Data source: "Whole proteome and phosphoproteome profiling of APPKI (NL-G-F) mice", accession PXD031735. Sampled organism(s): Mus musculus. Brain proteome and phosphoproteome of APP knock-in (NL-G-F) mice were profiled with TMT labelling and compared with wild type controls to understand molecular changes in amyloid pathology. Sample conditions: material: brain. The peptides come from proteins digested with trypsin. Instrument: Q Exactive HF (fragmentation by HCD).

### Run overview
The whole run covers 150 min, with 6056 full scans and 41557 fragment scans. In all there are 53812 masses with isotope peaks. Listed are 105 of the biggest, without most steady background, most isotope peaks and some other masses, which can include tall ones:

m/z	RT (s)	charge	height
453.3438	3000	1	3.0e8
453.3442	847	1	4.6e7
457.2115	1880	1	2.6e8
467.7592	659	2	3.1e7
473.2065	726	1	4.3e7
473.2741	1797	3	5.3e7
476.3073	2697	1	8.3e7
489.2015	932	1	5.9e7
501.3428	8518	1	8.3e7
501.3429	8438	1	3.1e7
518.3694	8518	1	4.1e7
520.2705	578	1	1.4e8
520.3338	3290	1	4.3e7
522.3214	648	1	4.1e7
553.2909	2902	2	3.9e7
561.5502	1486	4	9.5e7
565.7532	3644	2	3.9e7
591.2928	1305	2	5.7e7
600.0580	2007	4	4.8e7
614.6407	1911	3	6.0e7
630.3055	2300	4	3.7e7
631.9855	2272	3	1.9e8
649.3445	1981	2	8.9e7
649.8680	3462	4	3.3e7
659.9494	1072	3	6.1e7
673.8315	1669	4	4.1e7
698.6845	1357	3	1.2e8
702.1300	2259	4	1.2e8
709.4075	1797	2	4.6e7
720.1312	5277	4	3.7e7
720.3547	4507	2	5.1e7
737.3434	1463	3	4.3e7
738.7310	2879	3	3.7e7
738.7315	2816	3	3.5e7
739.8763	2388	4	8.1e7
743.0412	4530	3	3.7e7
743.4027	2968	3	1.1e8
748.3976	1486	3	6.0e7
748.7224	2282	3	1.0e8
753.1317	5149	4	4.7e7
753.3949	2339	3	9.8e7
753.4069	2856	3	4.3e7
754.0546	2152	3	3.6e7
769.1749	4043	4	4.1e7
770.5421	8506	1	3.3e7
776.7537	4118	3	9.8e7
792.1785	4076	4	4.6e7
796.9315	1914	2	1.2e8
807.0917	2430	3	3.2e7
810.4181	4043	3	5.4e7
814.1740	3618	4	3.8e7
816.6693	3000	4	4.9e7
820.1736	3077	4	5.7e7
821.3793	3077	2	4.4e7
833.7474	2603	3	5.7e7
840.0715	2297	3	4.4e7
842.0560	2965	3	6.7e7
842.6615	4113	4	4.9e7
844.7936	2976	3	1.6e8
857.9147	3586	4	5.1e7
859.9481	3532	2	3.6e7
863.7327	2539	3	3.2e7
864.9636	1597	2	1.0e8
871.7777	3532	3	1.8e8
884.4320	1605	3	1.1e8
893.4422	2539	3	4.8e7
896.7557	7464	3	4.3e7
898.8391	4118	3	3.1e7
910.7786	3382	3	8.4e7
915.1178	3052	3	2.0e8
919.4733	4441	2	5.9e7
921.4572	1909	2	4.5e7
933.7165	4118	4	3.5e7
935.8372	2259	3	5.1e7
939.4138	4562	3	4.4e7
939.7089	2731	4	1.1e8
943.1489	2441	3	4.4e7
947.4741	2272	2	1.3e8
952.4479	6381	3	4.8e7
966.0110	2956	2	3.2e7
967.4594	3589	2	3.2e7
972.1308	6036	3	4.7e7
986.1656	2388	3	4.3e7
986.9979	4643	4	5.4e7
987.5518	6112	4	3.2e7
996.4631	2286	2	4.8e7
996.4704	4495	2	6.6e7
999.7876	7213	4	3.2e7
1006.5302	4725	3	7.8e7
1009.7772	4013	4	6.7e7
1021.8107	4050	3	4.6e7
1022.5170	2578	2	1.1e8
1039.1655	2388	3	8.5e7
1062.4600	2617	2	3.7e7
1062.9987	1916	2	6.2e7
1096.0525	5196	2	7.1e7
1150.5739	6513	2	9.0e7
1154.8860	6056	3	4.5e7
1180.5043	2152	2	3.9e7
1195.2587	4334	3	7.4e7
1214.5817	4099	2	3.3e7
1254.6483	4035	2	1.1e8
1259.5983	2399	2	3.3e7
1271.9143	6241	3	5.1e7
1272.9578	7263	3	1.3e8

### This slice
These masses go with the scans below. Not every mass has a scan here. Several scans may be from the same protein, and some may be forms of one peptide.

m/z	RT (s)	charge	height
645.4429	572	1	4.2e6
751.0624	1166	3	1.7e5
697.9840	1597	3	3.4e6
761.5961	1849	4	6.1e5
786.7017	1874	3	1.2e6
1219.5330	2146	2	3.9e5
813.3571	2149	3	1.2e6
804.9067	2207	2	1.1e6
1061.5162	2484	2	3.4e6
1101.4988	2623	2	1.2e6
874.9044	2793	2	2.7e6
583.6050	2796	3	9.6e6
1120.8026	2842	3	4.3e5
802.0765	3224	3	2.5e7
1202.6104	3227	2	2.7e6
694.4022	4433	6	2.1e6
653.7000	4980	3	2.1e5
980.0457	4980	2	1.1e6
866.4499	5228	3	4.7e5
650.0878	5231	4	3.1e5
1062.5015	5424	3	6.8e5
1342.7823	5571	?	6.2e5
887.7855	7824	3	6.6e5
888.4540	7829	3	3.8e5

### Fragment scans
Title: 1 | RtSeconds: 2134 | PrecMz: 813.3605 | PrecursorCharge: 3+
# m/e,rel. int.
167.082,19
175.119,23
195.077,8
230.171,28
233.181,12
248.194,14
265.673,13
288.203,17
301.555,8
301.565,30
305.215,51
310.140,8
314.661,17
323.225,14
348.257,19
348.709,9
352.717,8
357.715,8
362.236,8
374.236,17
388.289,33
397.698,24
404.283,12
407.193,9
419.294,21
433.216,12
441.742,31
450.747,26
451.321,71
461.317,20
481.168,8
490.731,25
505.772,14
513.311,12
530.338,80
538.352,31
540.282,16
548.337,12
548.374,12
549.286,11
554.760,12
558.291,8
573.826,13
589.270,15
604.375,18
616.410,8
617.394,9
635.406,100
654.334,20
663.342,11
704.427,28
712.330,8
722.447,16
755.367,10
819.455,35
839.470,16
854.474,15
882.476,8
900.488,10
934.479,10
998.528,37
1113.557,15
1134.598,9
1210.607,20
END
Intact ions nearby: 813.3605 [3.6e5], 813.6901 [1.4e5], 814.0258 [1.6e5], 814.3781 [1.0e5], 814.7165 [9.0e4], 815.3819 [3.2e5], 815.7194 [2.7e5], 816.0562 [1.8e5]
Proposed peptide: [TMTpro]-RS[Phospho]PS[Phospho]ADQSLDDS[Phospho]PSK[TMTpro]
Match confidence: almost certain, 99%
Protein: Potassium voltage-gated channel subfamily KQT member 2 (Kcnq2, Q9Z351)
Ion assignments:
* 265.673 = b2-H3PO4^2
* 305.215 = cleaved tag
* 314.661 = b2^2
* 352.717 = y4-H3PO4^2
* 397.698 = b4-H3PO4^2
* 433.216 = b5-H3PO4^2
* 451.321 = y1
* 461.317 = b1
* 490.731 = b6-H3PO4^2
* 530.338 = b2-H3PO4
* 538.352 = y2
* 554.760 = b7-H3PO4^2
* 617.394 = y3-H2O
* 635.406 = y3
* 704.427 = y4-H3PO4
* 712.330 = b10-H3PO4^2
* 819.455 = y5-H3PO4
* 934.479 = y6-H3PO4
* 1134.598 = y8-H3PO4

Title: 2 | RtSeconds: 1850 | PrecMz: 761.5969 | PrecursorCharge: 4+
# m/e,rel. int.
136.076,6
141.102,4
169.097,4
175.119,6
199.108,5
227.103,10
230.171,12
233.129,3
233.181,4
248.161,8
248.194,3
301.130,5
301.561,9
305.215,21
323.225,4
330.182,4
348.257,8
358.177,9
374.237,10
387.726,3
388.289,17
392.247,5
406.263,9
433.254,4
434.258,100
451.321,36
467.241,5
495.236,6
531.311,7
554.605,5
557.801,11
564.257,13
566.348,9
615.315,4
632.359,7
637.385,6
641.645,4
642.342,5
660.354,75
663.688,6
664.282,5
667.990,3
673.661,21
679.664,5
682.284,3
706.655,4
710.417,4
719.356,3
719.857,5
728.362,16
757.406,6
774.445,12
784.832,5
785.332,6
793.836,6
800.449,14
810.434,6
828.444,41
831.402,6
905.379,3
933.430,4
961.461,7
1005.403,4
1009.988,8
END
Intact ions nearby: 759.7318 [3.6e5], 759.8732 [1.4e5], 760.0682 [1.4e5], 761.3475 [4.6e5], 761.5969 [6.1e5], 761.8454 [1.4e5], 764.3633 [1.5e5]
Proposed peptide: [TMTpro]-EPEPAPPYHS[Phospho]PEDS[Phospho]RDHADK[TMTpro] via the M+1 peak
Match confidence: more likely than not, 80%
Other possibilities: [TMTpro]-EPEPAPPY[Phospho]HSPEDS[Phospho]RDHADK[TMTpro] via the M+1 peak (less likely, 15%)
Protein: Potassium voltage-gated channel subfamily KQT member 2 (Kcnq2, Q9Z351)
Ion assignments under the best match:
* 136.076 = imm(Y)
* 141.102 = internal-PA-CO
* 169.097 = internal-PA
* 199.108 = internal-PE-CO
* 227.103 = internal-PE
* 301.130 = internal-YH
* 305.215 = cleaved tag
* 358.177 = internal-PPY
* 387.726 = y4^2
* 406.263 = a1
* 434.258 = b1
* 451.321 = y1
* 495.236 = internal-PPYH
* 531.311 = b2
* 557.801 = y7-H3PO4^2
* 566.348 = y2
* 615.315 = y8-H3PO4^2
* 632.359 = a3
* 637.385 = y3
* 642.342 = b3-H2O
* 660.354 = b3
* 728.362 = y10-H3PO4^2
* 757.406 = b4
* 774.445 = y4
* 800.449 = a5
* 810.434 = b5-H2O
* 828.444 = b5

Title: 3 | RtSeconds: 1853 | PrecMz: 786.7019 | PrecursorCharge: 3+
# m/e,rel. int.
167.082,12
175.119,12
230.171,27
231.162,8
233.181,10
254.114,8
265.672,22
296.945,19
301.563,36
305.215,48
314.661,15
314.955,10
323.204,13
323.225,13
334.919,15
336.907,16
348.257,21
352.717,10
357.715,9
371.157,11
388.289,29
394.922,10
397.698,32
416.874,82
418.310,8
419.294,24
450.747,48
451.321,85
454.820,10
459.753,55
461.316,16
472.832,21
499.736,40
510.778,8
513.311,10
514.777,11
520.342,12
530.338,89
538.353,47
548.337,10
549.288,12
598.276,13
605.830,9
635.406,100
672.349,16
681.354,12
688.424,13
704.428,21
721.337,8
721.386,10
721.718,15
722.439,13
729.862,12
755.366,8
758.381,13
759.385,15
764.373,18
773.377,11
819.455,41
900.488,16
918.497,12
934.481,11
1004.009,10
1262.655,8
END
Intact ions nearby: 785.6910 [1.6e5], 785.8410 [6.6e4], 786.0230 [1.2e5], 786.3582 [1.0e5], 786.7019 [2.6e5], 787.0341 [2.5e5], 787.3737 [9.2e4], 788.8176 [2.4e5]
Relative to scan 1, the neutral mass is about 79.98 Da lighter. The peaks in common include that scan's b1, b2^2, y1, y2 and y3.
Proposed peptide: [TMTpro]-RS[Phospho]PSADQSLDDS[Phospho]PSK[TMTpro]
Match confidence: almost certain, 98%
Protein: Potassium voltage-gated channel subfamily KQT member 2 (Kcnq2, Q9Z351)
Ion assignments:
* 231.162 = b1^2
* 265.672 = b2-H3PO4^2
* 305.215 = cleaved tag
* 314.661 = b2^2
* 352.717 = y4-H3PO4^2
* 357.715 = b4-H3PO4^2
* 371.157 = internal-PSAD
* 397.698 = b4-H2O^2
* 450.747 = b6-H3PO4^2
* 451.321 = y1
* 461.316 = b1
* 499.736 = b6^2
* 514.777 = b7-H3PO4^2
* 520.342 = y2-H2O
* 530.338 = b2-H3PO4
* 538.353 = y2
* 598.276 = b8-H2O^2
* 635.406 = y3
* 672.349 = b10-H3PO4^2
* 704.428 = y4-H3PO4
* 721.337 = b10^2
* 729.862 = b11-H3PO4^2
* 819.455 = y5-H3PO4
* 900.488 = b6-H3PO4
* 934.481 = y6-H3PO4
* 1262.655 = y9-H3PO4

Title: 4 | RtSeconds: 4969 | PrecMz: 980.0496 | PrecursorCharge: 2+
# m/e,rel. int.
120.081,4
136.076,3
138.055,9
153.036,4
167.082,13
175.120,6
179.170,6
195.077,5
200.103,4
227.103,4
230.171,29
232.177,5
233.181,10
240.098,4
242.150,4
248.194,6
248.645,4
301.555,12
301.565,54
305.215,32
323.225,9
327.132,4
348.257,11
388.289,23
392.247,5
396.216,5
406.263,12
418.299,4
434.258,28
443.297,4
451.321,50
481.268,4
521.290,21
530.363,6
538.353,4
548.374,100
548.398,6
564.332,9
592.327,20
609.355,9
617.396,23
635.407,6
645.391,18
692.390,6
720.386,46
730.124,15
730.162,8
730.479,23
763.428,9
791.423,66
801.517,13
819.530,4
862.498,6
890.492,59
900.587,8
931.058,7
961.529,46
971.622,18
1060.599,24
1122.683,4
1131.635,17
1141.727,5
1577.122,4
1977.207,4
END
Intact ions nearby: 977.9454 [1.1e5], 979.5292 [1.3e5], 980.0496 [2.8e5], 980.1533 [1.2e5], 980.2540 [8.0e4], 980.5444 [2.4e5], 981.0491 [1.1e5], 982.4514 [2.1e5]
Proposed peptide: [TMTpro]-ESAQAVAVALS[Phospho]PK[TMTpro]
Match confidence: almost certain, 99%
Protein: Protein SON (Son, Q9QX47)
Ion assignments:
* 200.103 = internal-AQ
* 242.150 = internal-AVA
* 305.215 = cleaved tag
* 406.263 = a1
* 434.258 = b1
* 451.321 = y1
* 521.290 = b2
* 530.363 = y2-H2O
* 548.374 = y2
* 564.332 = a3
* 592.327 = b3
* 617.396 = y3-H3PO4
* 692.390 = a4
* 720.386 = b4
* 730.479 = y4-H3PO4
* 763.428 = y12^2
* 791.423 = b5
* 801.517 = y5-H3PO4
* 862.498 = a6
* 890.492 = b6
* 900.587 = y6-H3PO4
* 931.058 = precursor-H3PO4^2
* 961.529 = b7
* 971.622 = y7-H3PO4
* 1060.599 = b8
* 1131.635 = b9
* 1141.727 = y9-H3PO4

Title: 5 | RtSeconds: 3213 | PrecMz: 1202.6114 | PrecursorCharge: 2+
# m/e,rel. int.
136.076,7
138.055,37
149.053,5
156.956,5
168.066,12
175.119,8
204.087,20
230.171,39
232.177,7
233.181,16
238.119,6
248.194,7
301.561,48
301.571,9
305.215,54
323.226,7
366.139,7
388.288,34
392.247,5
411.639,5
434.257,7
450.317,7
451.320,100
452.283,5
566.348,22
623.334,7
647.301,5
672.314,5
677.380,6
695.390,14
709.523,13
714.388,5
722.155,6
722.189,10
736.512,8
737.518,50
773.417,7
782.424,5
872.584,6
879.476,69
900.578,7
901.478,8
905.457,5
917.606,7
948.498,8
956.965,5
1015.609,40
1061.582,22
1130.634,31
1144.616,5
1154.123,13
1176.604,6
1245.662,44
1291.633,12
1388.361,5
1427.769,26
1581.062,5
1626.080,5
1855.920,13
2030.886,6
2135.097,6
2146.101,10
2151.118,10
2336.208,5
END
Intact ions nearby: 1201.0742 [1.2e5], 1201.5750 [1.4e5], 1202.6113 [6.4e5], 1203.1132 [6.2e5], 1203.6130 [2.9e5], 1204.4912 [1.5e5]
Proposed peptide: [TMTpro]-K[TMTpro]YDDDIS[Phospho]PSEDK[TMTpro]
Match confidence: almost certain, 99%
Protein: Kinesin light chain 1 (Klc1, O88447)
Ion assignments:
* 136.076 = imm(Y)
* 305.215 = cleaved tag
* 451.320 = y1
* 566.348 = y2
* 677.380 = y3-H2O
* 695.390 = y3
* 709.523 = a1
* 714.388 = b7-H3PO4^2
* 737.518 = b1
* 782.424 = y4
* 872.584 = a2
* 879.476 = y5
* 900.578 = b2
* 948.498 = y6-H3PO4
* 1015.609 = b3
* 1061.582 = y7-H3PO4
* 1130.634 = b4
* 1176.604 = y8-H3PO4
* 1245.662 = b5
* 1291.633 = y9-H3PO4
* 1427.769 = b7-H3PO4
* 1855.920 = b11-H3PO4

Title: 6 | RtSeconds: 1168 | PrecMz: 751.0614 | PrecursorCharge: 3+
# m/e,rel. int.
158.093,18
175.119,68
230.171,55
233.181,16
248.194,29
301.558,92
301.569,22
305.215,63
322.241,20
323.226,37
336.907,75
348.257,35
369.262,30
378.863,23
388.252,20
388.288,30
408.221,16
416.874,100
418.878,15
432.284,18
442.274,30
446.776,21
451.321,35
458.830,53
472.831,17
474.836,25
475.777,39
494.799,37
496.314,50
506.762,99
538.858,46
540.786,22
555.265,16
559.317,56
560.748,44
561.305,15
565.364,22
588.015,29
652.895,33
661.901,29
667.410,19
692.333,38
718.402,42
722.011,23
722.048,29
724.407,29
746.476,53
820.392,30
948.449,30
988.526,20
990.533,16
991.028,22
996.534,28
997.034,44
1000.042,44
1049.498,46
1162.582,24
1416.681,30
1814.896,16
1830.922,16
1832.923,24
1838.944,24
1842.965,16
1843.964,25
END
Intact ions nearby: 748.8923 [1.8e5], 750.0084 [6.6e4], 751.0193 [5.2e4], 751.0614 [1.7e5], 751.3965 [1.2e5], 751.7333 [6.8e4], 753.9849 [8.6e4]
Proposed peptide: [TMTpro]-K[TMTpro]GS[Phospho]QITQQSTNQSR
Match confidence: almost certain, 99%
Protein: Cyclin-dependent kinase 9 (Cdk9, Q99J95)
Ion assignments:
* 158.093 = y1-NH3
* 175.119 = y1
* 305.215 = cleaved tag
* 369.262 = b1^2
* 432.284 = b3-H3PO4^2
* 496.314 = b4-H3PO4^2
* 667.410 = b7-H3PO4^2
* 692.333 = y6
* 718.402 = precursor-H3PO4^3
* 820.392 = y7
* 948.449 = y8
* 1049.498 = y9
* 1162.582 = y10
* 1416.681 = y13-H3PO4
* 1843.964 = b11-H2O

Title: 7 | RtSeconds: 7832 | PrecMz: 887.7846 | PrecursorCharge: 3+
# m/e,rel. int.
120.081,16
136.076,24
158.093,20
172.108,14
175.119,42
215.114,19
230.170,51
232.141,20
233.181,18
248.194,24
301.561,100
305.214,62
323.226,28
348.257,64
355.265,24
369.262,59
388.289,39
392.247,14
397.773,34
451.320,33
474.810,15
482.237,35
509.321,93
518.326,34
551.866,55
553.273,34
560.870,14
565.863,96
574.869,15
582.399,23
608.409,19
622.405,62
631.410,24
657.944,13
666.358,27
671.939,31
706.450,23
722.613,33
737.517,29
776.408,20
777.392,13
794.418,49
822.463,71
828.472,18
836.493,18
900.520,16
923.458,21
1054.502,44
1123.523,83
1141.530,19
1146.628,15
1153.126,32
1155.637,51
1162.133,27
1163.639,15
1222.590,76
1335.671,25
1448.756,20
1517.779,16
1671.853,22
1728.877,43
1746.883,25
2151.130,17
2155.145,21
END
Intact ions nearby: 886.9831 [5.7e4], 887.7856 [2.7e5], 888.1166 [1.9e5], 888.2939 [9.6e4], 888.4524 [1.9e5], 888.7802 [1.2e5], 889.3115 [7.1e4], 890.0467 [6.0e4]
Proposed peptide: [TMTpro]-K[TMTpro]GPGS[Phospho]LLVS[Phospho]MEQLASYGR
Match confidence: almost certain, 99%
Protein: Sodium channel protein type 8 subunit alpha (Scn8a, Q9WTU3)
Ion assignments:
* 136.076 = imm(Y)
* 158.093 = y1-NH3
* 175.119 = y1
* 215.114 = y2-NH3
* 232.141 = y2
* 305.214 = cleaved tag
* 369.262 = b1^2
* 397.773 = b2^2
* 474.810 = b4^2
* 482.237 = y4
* 509.321 = b5-H3PO4^2
* 553.273 = y5
* 565.863 = b6-H3PO4^2
* 622.405 = b7-H3PO4^2
* 666.358 = y6
* 671.939 = b8-H3PO4^2
* 737.517 = b1
* 776.408 = y7-H2O
* 777.392 = y7-NH3
* 794.418 = y7
* 923.458 = y8
* 1054.502 = y9
* 1123.523 = y10-H3PO4
* 1222.590 = y11-H3PO4
* 1335.671 = y12-H3PO4
* 1448.756 = y13-H3PO4

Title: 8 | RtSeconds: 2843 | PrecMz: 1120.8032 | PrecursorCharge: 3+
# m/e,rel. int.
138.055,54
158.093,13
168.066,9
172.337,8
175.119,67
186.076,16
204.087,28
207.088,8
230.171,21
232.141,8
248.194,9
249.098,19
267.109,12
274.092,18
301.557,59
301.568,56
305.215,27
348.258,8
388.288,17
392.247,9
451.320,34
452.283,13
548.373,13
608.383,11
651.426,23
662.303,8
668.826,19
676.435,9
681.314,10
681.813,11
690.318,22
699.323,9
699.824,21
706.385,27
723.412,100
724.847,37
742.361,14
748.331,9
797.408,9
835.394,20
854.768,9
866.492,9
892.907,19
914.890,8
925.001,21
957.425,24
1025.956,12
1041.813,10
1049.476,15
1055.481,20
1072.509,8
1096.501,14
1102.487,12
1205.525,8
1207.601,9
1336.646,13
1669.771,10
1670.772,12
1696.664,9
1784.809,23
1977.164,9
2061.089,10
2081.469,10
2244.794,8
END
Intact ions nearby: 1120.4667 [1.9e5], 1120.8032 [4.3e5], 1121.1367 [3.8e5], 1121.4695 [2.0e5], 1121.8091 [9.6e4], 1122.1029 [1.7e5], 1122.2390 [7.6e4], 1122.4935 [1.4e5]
Proposed peptide: [TMTpro]-FRDPGSENEFADDEHST[Phospho]VEES[Phospho]EGRR via the M+1 peak
Match confidence: about even, 40%
Other possibilities: [TMTpro]-FRDPGSENEFADDEHS[Phospho]TVEES[Phospho]EGRR via the M+1 peak (about even, 40%); [TMTpro]-FRDPGSENEFADDEHS[Phospho]T[Phospho]VEESEGRR via the M+1 peak (less likely, 10%)
Protein: Sodium channel protein type 8 subunit alpha (Scn8a, Q9WTU3)
Ion assignments under the best match:
* 158.093 = y1-NH3
* 175.119 = y1
* 305.215 = cleaved tag
* 452.283 = b1
* 608.383 = b2
* 668.826 = b9^2
* 706.385 = b3-NH3
* 723.412 = b3
* 742.361 = b10^2
* 835.394 = b12^2
* 892.907 = b13^2
* 957.425 = b14^2
* 1025.956 = b15^2
* 1207.601 = b8
* 1336.646 = b9
* 1669.771 = b12
* 1670.772 = b12+i
* 1784.809 = b13

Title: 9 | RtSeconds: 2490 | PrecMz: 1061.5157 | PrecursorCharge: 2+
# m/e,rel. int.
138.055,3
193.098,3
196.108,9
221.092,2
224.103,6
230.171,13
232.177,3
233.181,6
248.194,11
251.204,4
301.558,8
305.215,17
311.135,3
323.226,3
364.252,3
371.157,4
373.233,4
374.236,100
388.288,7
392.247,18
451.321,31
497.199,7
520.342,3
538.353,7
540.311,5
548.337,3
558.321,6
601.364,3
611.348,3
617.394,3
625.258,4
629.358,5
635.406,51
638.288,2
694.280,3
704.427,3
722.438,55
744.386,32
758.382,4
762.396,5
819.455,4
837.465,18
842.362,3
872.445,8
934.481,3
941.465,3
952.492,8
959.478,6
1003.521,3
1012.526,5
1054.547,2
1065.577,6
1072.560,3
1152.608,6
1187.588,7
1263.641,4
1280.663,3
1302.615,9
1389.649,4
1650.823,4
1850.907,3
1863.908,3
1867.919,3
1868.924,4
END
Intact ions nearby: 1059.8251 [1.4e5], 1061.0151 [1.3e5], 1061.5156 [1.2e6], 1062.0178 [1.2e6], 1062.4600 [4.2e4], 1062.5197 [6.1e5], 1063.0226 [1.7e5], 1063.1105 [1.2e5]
Compared with scan 3, this peptide measures about 236.07 Da lighter. Recurring here: scan 3's y1, y2 and y3.
Proposed peptide: [TMTpro]-S[Phospho]PSADQSLDDSPSK[TMTpro]
Match confidence: highly likely, 90%
Other possibilities: [TMTpro]-SPS[Phospho]ADQSLDDSPSK[TMTpro] (less likely, 10%)
Protein: Potassium voltage-gated channel subfamily KQT member 2 (Kcnq2, Q9Z351)
Ion assignments under the best match:
* 305.215 = cleaved tag
* 371.157 = internal-PSAD
* 451.321 = y1
* 520.342 = y2-H2O
* 538.353 = y2
* 558.321 = b3-H3PO4
* 617.394 = y3-H2O
* 629.358 = b4-H3PO4
* 635.406 = y3
* 638.288 = b3-H2O
* 704.427 = y4-H2O
* 722.438 = y4
* 744.386 = b5-H3PO4
* 819.455 = y5-H2O
* 837.465 = y5
* 842.362 = b5
* 872.445 = b6-H3PO4
* 934.481 = y6-H2O
* 952.492 = y6
* 959.478 = b7-H3PO4
* 1012.526 = precursor-H3PO4^2
* 1065.577 = y7
* 1072.560 = b8-H3PO4
* 1152.608 = y8
* 1187.588 = b9-H3PO4
* 1263.641 = y9-NH3
* 1280.663 = y9
* 1302.615 = b10-H3PO4
* 1389.649 = b11-H3PO4
* 1650.823 = y13

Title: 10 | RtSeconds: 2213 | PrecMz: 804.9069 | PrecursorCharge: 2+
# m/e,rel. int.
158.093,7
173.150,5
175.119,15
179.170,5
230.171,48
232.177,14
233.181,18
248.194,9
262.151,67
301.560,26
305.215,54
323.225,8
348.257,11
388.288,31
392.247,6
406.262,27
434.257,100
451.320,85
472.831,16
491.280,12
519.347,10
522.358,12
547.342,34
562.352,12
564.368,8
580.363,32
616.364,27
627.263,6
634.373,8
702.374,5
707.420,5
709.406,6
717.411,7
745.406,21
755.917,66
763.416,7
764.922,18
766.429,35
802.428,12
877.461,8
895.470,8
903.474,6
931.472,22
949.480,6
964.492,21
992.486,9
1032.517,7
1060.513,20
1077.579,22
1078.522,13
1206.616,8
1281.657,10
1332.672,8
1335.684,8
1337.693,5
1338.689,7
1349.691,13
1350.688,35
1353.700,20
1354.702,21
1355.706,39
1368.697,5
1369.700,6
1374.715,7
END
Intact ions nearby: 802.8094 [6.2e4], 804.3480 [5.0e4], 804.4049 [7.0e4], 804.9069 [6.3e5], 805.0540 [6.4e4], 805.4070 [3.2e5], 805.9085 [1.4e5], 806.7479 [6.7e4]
Proposed peptide: [TMTpro]-ELS[Phospho]EGEEK[TMTpro]
Match confidence: almost certain, 99%
Protein: Sodium channel protein type 8 subunit alpha (Scn8a, Q9WTU3)
Ion assignments:
* 305.215 = cleaved tag
* 406.262 = a1
* 434.257 = b1
* 451.320 = y1
* 519.347 = a2
* 547.342 = b2
* 562.352 = y2-H2O
* 580.363 = y2
* 616.364 = b3-H3PO4
* 709.406 = y3
* 745.406 = b4-H3PO4
* 755.917 = precursor-H3PO4^2
* 766.429 = y4
* 802.428 = b5-H3PO4
* 877.461 = y5-H2O
* 895.470 = y5
* 931.472 = b6-H3PO4
* 964.492 = y6-H3PO4
* 1060.513 = b7-H3PO4
* 1077.579 = y7-H3PO4

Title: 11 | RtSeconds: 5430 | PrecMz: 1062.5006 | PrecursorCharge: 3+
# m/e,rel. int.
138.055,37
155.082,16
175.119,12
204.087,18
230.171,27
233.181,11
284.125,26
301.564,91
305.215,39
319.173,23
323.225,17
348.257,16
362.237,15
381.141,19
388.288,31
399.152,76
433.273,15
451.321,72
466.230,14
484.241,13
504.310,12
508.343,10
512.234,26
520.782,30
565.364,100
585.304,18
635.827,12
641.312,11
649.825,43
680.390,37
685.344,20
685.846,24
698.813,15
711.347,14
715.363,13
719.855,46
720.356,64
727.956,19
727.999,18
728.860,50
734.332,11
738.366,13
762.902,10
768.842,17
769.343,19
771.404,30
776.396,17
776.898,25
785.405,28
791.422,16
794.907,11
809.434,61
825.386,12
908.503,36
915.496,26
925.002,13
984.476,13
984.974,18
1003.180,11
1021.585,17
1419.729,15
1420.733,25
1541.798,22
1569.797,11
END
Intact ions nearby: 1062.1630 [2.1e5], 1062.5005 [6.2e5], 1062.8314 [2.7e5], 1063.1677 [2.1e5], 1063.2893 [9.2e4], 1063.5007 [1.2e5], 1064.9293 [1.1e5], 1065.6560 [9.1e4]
Proposed peptide: [TMTpro]-GAAS[Phospho]RQNS[Phospho]EEASLPGEDIVEDNK[TMTpro] via the M+1 peak
Match confidence: almost certain, 98%
Protein: Potassium voltage-gated channel subfamily KQT member 2 (Kcnq2, Q9Z351)
Ion assignments:
* 284.125 = internal-PGE
* 305.215 = cleaved tag
* 362.237 = b1
* 399.152 = internal-PGED
* 433.273 = b2
* 451.321 = y1
* 504.310 = b3
* 512.234 = internal-PGEDI
* 565.364 = y2
* 680.390 = y3
* 698.813 = b10-H3PO4^2
* 734.332 = b11-H3PO4^2
* 791.422 = y4-H2O
* 809.434 = y4
* 908.503 = y5
* 1021.585 = y6
* 1419.729 = y10
* 1420.733 = y10+i

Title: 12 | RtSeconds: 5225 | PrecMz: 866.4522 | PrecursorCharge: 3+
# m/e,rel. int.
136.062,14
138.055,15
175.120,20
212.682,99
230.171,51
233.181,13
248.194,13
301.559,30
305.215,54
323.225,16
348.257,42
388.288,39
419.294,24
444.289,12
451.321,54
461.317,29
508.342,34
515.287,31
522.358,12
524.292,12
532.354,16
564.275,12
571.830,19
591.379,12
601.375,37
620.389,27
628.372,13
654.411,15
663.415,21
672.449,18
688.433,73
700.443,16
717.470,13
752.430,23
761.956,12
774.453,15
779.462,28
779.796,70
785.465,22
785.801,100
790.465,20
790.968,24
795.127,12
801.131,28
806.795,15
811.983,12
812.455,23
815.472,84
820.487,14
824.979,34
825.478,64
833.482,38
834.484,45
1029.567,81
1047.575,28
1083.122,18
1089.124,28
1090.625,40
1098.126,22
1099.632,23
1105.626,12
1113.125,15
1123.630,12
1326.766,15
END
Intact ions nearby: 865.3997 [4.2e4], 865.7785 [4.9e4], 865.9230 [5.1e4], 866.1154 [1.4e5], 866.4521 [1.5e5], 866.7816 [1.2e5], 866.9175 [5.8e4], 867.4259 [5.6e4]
Proposed peptide: [TMTpro]-RAS[Phospho]VDVDLLAPRS[Phospho]PM[Oxidation]GK[TMTpro] via the M+1 peak
Match confidence: almost certain, 99%
Protein: Phospholipid phosphatase-related protein type 3 (Plppr3, Q7TPB0)
Ion assignments:
* 305.215 = cleaved tag
* 451.321 = y1
* 461.317 = b1
* 508.342 = y2
* 515.287 = b7-H3PO4^2
* 532.354 = b2
* 564.275 = b7^2
* 571.830 = b8-H3PO4^2
* 591.379 = y3-CH4SO
* 601.375 = b3-H3PO4
* 628.372 = b9-H3PO4^2
* 688.433 = y4-CH4SO
* 700.443 = b4-H3PO4
* 752.430 = y4
* 790.465 = b12-H3PO4^2
* 790.968 = b12-H3PO4^2+i
* 815.472 = b5-H3PO4
* 1029.567 = b7-H3PO4
* 1326.766 = b10-H3PO4

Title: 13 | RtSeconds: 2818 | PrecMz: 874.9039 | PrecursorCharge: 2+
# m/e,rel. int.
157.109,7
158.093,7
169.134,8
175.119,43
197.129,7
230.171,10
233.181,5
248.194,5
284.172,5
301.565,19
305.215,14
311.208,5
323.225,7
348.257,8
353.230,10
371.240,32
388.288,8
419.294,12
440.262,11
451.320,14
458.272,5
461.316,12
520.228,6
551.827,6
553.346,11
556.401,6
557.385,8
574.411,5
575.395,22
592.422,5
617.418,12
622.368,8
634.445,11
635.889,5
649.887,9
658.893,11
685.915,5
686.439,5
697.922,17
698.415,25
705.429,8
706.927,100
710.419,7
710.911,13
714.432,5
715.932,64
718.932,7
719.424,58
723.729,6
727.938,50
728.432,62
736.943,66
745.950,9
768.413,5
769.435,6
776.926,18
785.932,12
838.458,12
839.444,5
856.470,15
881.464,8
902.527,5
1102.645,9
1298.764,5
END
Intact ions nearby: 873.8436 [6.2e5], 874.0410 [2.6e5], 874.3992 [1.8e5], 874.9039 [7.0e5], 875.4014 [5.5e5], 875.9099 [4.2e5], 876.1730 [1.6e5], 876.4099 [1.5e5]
Proposed peptide: [TMTpro]-RRS[Phospho]FS[Phospho]IS[Phospho]PVR
Match confidence: highly likely, 90%
Protein: Protein SON (Son, Q9QX47)
Ion assignments:
* 157.109 = y1-H2O
* 158.093 = y1-NH3
* 175.119 = y1
* 305.215 = cleaved tag
* 353.230 = y3-H2O
* 371.240 = y3
* 440.262 = y4-H3PO4
* 461.316 = b1
* 520.228 = y4-H2O
* 553.346 = y5-H3PO4
* 617.418 = b2
* 686.439 = b3-H3PO4

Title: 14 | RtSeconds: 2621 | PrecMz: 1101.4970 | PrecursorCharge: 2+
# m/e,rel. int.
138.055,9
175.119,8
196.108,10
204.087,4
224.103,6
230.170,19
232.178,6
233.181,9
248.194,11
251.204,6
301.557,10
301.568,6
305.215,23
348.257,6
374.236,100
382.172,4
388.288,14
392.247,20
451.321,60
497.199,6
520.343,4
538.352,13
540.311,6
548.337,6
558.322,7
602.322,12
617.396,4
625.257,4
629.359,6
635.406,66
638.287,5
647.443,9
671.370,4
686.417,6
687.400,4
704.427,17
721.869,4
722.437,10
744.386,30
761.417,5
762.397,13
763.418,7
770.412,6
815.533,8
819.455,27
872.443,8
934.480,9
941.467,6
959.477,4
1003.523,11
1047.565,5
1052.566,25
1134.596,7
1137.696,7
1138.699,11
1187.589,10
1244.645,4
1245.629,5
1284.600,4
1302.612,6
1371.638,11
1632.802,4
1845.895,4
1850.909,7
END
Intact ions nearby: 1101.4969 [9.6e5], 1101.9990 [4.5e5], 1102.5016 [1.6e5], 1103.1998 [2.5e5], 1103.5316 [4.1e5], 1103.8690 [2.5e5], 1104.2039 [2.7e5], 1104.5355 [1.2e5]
Relative to scan 9, this peptide measures about 79.96 Da heavier. The peaks in common include that scan's y1, y2 and y3.
Proposed peptide: [TMTpro]-S[Phospho]PSADQSLDDS[Phospho]PSK[TMTpro]
Match confidence: highly likely, 90%
Other possibilities: [TMTpro]-SPS[Phospho]ADQSLDDS[Phospho]PSK[TMTpro] (less likely, 5%)
Protein: Potassium voltage-gated channel subfamily KQT member 2 (Kcnq2, Q9Z351)
Ion assignments under the best match:
* 305.215 = cleaved tag
* 451.321 = y1
* 520.343 = y2-H2O
* 538.352 = y2
* 558.322 = b3-H3PO4
* 617.396 = y3-H2O
* 629.359 = b4-H3PO4
* 635.406 = y3
* 638.287 = b3-H2O
* 704.427 = y4-H3PO4
* 744.386 = b5-H3PO4
* 819.455 = y5-H3PO4
* 872.443 = b6-H3PO4
* 934.480 = y6-H3PO4
* 959.477 = b7-H3PO4
* 1047.565 = y7-H3PO4
* 1134.596 = y8-H3PO4
* 1187.589 = b9-H3PO4
* 1302.612 = b10-H3PO4
* 1632.802 = y13-H3PO4

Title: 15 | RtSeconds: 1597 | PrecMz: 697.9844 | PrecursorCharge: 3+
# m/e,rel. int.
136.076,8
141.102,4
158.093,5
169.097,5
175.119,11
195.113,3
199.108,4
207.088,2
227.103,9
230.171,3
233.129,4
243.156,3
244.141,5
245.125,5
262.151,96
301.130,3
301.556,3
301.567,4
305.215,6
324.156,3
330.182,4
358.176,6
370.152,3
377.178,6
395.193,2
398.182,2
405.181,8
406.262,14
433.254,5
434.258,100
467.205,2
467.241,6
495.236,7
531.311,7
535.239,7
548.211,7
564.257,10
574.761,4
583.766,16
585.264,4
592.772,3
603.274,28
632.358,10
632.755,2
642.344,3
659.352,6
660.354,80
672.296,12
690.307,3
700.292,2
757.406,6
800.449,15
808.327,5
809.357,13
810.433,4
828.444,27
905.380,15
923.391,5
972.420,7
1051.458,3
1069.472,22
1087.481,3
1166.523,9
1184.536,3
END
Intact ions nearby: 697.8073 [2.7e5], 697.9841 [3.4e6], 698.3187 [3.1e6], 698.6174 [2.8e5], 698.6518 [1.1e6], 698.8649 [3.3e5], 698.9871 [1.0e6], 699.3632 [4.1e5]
Proposed peptide: [TMTpro]-EPEPAPPYHS[Phospho]PEDSR
Match confidence: almost certain, 99%
Protein: Potassium voltage-gated channel subfamily KQT member 2 (Kcnq2, Q9Z351)
Ion assignments:
* 136.076 = imm(Y)
* 141.102 = internal-PA-CO
* 158.093 = y1-NH3
* 169.097 = internal-PA
* 175.119 = y1
* 195.113 = internal-PP
* 199.108 = internal-PE-CO
* 227.103 = internal-PE
* 244.141 = y2-H2O
* 245.125 = y2-NH3
* 262.151 = y2
* 301.130 = internal-YH
* 305.215 = cleaved tag
* 324.156 = internal-PEP
* 358.176 = internal-PPY
* 377.178 = y3
* 395.193 = internal-PEPA
* 398.182 = internal-PYH
* 405.181 = y7-H3PO4^2
* 406.262 = a1
* 434.258 = b1
* 495.236 = internal-PPYH
* 531.311 = b2
* 535.239 = y9-H3PO4^2
* 583.766 = y10-H3PO4^2
* 585.264 = y5-H2O
* 603.274 = y5
* 632.358 = a3
* 632.755 = y10^2
* 642.344 = b3-H2O
* 660.354 = b3
* 672.296 = y6-H3PO4
* 757.406 = b4
* 800.449 = a5
* 809.357 = y7-H3PO4
* 810.433 = b5-H2O
* 828.444 = b5
* 972.420 = y8-H3PO4
* 1069.472 = y9-H3PO4
* 1166.523 = y10-H3PO4

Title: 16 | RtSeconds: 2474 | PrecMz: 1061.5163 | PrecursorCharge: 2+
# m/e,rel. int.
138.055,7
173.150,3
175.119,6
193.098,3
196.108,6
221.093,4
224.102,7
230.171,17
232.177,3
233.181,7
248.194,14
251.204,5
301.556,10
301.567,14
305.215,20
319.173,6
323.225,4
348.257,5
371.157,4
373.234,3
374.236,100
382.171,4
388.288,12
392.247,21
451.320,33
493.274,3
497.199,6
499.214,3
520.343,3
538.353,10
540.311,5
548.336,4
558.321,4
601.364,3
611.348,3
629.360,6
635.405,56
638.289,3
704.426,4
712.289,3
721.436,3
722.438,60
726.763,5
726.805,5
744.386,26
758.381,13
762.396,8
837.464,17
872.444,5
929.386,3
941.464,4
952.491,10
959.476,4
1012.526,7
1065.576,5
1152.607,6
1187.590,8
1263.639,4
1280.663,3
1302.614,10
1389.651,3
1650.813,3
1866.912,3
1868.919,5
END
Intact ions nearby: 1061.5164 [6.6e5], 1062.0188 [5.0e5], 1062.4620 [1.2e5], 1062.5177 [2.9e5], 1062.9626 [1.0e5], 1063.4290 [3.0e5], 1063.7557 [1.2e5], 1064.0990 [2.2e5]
The same precursor as scan 9 and at about the same time. Recurring here: scan 9's y3, y4, y5, y6, y7, y8, y9 and y13.
Proposed peptide: [TMTpro]-S[Phospho]PSADQSLDDSPSK[TMTpro]
Match confidence: highly likely, 90%
Other possibilities: [TMTpro]-SPS[Phospho]ADQSLDDSPSK[TMTpro] (less likely, 5%)
Protein: Potassium voltage-gated channel subfamily KQT member 2 (Kcnq2, Q9Z351)
Ion assignments under the best match:
* 305.215 = cleaved tag
* 371.157 = internal-PSAD
* 451.320 = y1
* 499.214 = internal-PSADQ
* 520.343 = y2-H2O
* 538.353 = y2
* 558.321 = b3-H3PO4
* 629.360 = b4-H3PO4
* 635.405 = y3
* 638.289 = b3-H2O
* 704.426 = y4-H2O
* 722.438 = y4
* 744.386 = b5-H3PO4
* 837.464 = y5
* 872.444 = b6-H3PO4
* 952.491 = y6
* 959.476 = b7-H3PO4
* 1012.526 = precursor-H3PO4^2
* 1065.576 = y7
* 1152.607 = y8
* 1187.590 = b9-H3PO4
* 1263.639 = y9-NH3
* 1280.663 = y9
* 1302.614 = b10-H3PO4
* 1389.651 = b11-H3PO4
* 1650.813 = y13

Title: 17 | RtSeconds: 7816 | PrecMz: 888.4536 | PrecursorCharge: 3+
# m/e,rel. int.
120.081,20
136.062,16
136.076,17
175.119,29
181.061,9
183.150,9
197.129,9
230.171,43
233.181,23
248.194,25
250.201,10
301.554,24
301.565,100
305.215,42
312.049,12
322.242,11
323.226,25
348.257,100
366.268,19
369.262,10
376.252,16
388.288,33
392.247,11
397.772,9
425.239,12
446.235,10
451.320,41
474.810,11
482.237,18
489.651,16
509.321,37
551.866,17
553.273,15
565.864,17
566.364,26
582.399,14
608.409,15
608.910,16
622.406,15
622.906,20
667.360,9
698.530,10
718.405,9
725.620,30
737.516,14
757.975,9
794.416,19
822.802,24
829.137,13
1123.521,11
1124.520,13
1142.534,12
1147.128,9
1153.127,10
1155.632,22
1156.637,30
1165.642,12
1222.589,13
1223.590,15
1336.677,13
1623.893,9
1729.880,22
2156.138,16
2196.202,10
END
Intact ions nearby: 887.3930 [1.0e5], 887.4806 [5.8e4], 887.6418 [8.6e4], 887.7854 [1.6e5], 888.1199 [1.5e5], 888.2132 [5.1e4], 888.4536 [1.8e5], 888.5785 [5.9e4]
Proposed peptide: [TMTpro]-K[TMTpro]GPGS[Phospho]LLVS[Phospho]MEQLASYGR via the M+2 peak
Match confidence: almost certain, 99%
Protein: Sodium channel protein type 8 subunit alpha (Scn8a, Q9WTU3)
Ion assignments:
* 136.076 = imm(Y)
* 175.119 = y1
* 305.215 = cleaved tag
* 369.262 = b1^2
* 397.772 = b2^2
* 474.810 = b4^2
* 482.237 = y4
* 509.321 = b5-H3PO4^2
* 553.273 = y5
* 565.864 = b6-H3PO4^2
* 566.364 = b6-H3PO4^2+i
* 622.406 = b7-H3PO4^2
* 622.906 = b7-H3PO4^2+i
* 737.516 = b1
* 794.416 = y7
* 1123.521 = y10-H3PO4
* 1124.520 = y10-H3PO4+i
* 1222.589 = y11-H3PO4
* 1223.590 = y11-H3PO4+i

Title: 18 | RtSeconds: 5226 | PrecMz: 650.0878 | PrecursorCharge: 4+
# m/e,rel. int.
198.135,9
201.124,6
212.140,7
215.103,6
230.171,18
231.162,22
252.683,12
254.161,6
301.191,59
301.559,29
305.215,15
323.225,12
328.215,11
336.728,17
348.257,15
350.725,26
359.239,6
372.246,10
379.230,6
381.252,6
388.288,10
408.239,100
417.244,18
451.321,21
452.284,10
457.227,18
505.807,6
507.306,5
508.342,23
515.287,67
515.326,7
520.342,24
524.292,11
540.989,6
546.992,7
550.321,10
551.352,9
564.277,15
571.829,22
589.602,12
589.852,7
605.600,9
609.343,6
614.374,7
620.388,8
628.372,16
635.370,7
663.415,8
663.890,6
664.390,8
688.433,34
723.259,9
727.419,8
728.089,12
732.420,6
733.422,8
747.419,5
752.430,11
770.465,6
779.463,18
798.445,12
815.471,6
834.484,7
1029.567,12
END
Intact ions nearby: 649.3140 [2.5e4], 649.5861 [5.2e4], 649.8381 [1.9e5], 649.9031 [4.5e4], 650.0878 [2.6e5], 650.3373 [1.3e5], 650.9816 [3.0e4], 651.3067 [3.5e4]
Proposed peptide: [TMTpro]-RAS[Phospho]VDVDLLAPRS[Phospho]PM[Oxidation]GK[TMTpro] via the M+1 peak
Match confidence: almost certain, 99%
Protein: Phospholipid phosphatase-related protein type 3 (Plppr3, Q7TPB0)
Ion assignments:
* 215.103 = internal-VD
* 231.162 = b1^2
* 254.161 = internal-PR
* 301.191 = b3-H3PO4^2
* 305.215 = cleaved tag
* 350.725 = b4-H3PO4^2
* 408.239 = b5-H3PO4^2
* 451.321 = y1
* 457.227 = b5^2
* 508.342 = y2
* 515.287 = b7-H3PO4^2
* 515.326 = b2-NH3
* 564.277 = b7^2
* 571.829 = b8-H3PO4^2
* 628.372 = b9-H3PO4^2
* 663.890 = b10-H3PO4^2
* 664.390 = b10-H3PO4^2+i
* 688.433 = y4-CH4SO
* 752.430 = y4
* 815.471 = b5-H3PO4
* 1029.567 = b7-H3PO4

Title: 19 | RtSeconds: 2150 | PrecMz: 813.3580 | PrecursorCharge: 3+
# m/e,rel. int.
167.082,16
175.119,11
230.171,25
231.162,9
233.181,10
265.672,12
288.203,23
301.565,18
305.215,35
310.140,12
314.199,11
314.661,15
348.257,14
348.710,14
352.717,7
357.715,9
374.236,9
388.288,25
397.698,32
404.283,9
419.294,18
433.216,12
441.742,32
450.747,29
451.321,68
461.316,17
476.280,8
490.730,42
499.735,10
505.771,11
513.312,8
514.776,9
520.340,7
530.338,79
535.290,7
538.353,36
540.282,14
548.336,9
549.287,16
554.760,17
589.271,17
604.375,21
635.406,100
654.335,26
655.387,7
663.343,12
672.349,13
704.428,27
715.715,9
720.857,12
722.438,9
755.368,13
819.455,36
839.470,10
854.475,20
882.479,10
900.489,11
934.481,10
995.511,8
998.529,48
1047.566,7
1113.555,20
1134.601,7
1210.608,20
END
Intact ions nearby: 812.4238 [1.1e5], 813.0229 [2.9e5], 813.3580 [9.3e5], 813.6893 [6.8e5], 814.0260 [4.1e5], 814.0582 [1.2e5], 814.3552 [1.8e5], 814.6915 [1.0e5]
The same precursor as scan 1 and at about the same time. Shared peaks include that scan's b1, b2^2, y1, y2 and y3.
Proposed peptide: [TMTpro]-RS[Phospho]PS[Phospho]ADQSLDDS[Phospho]PSK[TMTpro]
Match confidence: about even, 55%
Other possibilities: [TMTpro]-RS[Phospho]PSADQS[Phospho]LDDS[Phospho]PSK[TMTpro] (about even, 45%)
Protein: Potassium voltage-gated channel subfamily KQT member 2 (Kcnq2, Q9Z351)
Ion assignments under the best match:
* 231.162 = b1^2
* 265.672 = b2-H3PO4^2
* 305.215 = cleaved tag
* 314.199 = b3-H3PO4^2
* 314.661 = b2^2
* 352.717 = y4-H3PO4^2
* 397.698 = b4-H3PO4^2
* 433.216 = b5-H3PO4^2
* 451.321 = y1
* 461.316 = b1
* 490.730 = b6-H3PO4^2
* 520.340 = y2-H2O
* 530.338 = b2-H3PO4
* 538.353 = y2
* 554.760 = b7-H3PO4^2
* 635.406 = y3
* 704.428 = y4-H3PO4
* 819.455 = y5-H3PO4
* 934.481 = y6-H3PO4
* 1047.566 = y7-H3PO4
* 1134.601 = y8-H3PO4

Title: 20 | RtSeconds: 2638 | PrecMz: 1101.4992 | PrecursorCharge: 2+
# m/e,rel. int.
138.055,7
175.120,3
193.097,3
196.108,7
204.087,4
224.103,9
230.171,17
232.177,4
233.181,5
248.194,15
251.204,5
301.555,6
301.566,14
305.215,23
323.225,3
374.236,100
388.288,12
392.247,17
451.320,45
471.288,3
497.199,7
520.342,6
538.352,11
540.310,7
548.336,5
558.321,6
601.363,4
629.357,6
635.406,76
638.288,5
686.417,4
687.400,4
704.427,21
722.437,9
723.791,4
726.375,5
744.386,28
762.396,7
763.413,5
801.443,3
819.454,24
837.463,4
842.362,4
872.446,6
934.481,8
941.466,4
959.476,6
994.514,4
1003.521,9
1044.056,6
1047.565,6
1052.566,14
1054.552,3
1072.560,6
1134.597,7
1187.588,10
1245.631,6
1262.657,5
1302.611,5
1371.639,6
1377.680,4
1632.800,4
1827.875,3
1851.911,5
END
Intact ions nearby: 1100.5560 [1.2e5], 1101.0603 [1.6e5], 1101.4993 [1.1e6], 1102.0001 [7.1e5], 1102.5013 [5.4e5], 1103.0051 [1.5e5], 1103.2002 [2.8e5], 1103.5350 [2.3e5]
The same precursor as scan 14 and at about the same time. Shared peaks include scan 14's y1, y2 and y3.
Proposed peptide: [TMTpro]-S[Phospho]PSADQSLDDS[Phospho]PSK[TMTpro]
Match confidence: highly likely, 90%
Other possibilities: [TMTpro]-SPS[Phospho]ADQSLDDS[Phospho]PSK[TMTpro] (less likely, 5%)
Protein: Potassium voltage-gated channel subfamily KQT member 2 (Kcnq2, Q9Z351)
Ion assignments under the best match:
* 305.215 = cleaved tag
* 451.320 = y1
* 471.288 = b2-H3PO4
* 520.342 = y2-H2O
* 538.352 = y2
* 558.321 = b3-H3PO4
* 629.357 = b4-H3PO4
* 635.406 = y3
* 638.288 = b3-H2O
* 704.427 = y4-H3PO4
* 744.386 = b5-H3PO4
* 819.454 = y5-H3PO4
* 842.362 = b5
* 872.446 = b6-H3PO4
* 934.481 = y6-H3PO4
* 959.476 = b7-H3PO4
* 1047.565 = y7-H3PO4
* 1072.560 = b8-H3PO4
* 1134.597 = y8-H3PO4
* 1187.588 = b9-H3PO4
* 1262.657 = y9-H3PO4
* 1302.611 = b10-H3PO4
* 1377.680 = y10-H3PO4
* 1632.800 = y13-H3PO4

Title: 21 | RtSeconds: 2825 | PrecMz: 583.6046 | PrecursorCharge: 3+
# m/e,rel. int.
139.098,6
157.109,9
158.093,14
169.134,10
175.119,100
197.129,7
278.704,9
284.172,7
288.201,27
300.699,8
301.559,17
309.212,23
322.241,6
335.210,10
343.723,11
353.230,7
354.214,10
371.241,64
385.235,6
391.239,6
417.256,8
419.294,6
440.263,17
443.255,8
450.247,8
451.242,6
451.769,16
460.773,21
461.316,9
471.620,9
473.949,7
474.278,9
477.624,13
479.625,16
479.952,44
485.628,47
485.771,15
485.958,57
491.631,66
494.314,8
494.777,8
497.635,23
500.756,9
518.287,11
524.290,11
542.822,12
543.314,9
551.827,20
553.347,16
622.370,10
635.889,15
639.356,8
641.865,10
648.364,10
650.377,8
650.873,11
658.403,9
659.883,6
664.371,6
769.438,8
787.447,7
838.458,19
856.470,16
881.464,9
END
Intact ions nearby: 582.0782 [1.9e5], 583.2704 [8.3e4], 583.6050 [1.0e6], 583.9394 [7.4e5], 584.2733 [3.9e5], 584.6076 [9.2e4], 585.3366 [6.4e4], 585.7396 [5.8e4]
Same neutral mass as scan 13, in a different charge state and at about the same time. The peaks in common include that scan's b1, y1 and y3.
Proposed peptide: [TMTpro]-RRS[Phospho]FS[Phospho]IS[Phospho]PVR
Match confidence: almost certain, 99%
Protein: Protein SON (Son, Q9QX47)
Ion assignments:
* 157.109 = y1-H2O
* 158.093 = y1-NH3
* 175.119 = y1
* 300.699 = b2-NH3^2
* 309.212 = b2^2
* 343.723 = b3-H3PO4^2
* 353.230 = y3-H2O
* 354.214 = y3-NH3
* 371.241 = y3
* 417.256 = b4-H3PO4^2
* 440.263 = y4-H3PO4
* 461.316 = b1
* 500.756 = b5-H3PO4^2
* 553.347 = y5-H3PO4

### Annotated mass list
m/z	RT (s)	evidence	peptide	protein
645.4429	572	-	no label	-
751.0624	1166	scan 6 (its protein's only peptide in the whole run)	[TMTpro]-K[TMTpro]GS[Phospho]QITQQSTNQSR	Cdk9 (rests on one peptide)
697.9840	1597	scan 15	[TMTpro]-EPEPAPPYHS[Phospho]PEDSR	Kcnq2
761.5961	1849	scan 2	[TMTpro]-EPEPAPPYHS[Phospho]PEDS[Phospho]RDHADK[TMTpro] via the M+1 peak (site uncertain)	Kcnq2
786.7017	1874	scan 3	[TMTpro]-RS[Phospho]PSADQSLDDS[Phospho]PSK[TMTpro]	Kcnq2
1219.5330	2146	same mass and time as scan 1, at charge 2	[TMTpro]-RS[Phospho]PS[Phospho]ADQSLDDS[Phospho]PSK[TMTpro]	Kcnq2
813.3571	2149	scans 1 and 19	[TMTpro]-RS[Phospho]PS[Phospho]ADQSLDDS[Phospho]PSK[TMTpro]	Kcnq2
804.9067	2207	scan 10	[TMTpro]-ELS[Phospho]EGEEK[TMTpro]	Scn8a
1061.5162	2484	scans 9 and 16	[TMTpro]-S[Phospho]PSADQSLDDSPSK[TMTpro] (site uncertain)	Kcnq2
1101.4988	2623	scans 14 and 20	[TMTpro]-S[Phospho]PSADQSLDDS[Phospho]PSK[TMTpro] (site uncertain)	Kcnq2
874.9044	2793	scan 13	[TMTpro]-RRS[Phospho]FS[Phospho]IS[Phospho]PVR	Son
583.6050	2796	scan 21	[TMTpro]-RRS[Phospho]FS[Phospho]IS[Phospho]PVR	Son
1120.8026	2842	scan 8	[TMTpro]-FRDPGSENEFADDEHST[Phospho]VEES[Phospho]EGRR via the M+1 peak (site uncertain)	Scn8a
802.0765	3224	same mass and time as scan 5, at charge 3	[TMTpro]-K[TMTpro]YDDDIS[Phospho]PSEDK[TMTpro]	Klc1
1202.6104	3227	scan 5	[TMTpro]-K[TMTpro]YDDDIS[Phospho]PSEDK[TMTpro]	Klc1
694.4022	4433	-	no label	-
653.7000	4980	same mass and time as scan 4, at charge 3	[TMTpro]-ESAQAVAVALS[Phospho]PK[TMTpro]	Son
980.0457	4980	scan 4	[TMTpro]-ESAQAVAVALS[Phospho]PK[TMTpro]	Son
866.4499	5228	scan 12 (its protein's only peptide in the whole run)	[TMTpro]-RAS[Phospho]VDVDLLAPRS[Phospho]PM[Oxidation]GK[TMTpro] via the M+1 peak	Plppr3 (rests on one peptide)
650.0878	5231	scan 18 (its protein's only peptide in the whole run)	[TMTpro]-RAS[Phospho]VDVDLLAPRS[Phospho]PM[Oxidation]GK[TMTpro] via the M+1 peak	Plppr3 (rests on one peptide)
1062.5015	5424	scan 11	[TMTpro]-GAAS[Phospho]RQNS[Phospho]EEASLPGEDIVEDNK[TMTpro] via the M+1 peak	Kcnq2
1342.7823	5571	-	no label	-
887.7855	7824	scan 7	[TMTpro]-K[TMTpro]GPGS[Phospho]LLVS[Phospho]MEQLASYGR	Scn8a
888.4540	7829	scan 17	[TMTpro]-K[TMTpro]GPGS[Phospho]LLVS[Phospho]MEQLASYGR via the M+2 peak	Scn8a

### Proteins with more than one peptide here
- Scans 1, 2, 3, 9, 11, 14, 15, 16, 19 and 20: 5 peptides of Potassium voltage-gated channel subfamily KQT member 2 (Kcnq2, Q9Z351). These scans cover residues 437-451, 472-494 and 672-691 of its 759 residues.
- Scans 4, 13 and 21: 2 peptides of Protein SON (Son, Q9QX47). These scans cover residues 1713-1725 and 2025-2034 of its 2444 residues.
- Scans 7, 8, 10 and 17: 3 peptides of Sodium channel protein type 8 subunit alpha (Scn8a, Q9WTU3). These scans cover residues 502-509, 574-598 and 674-691 of its 1978 residues.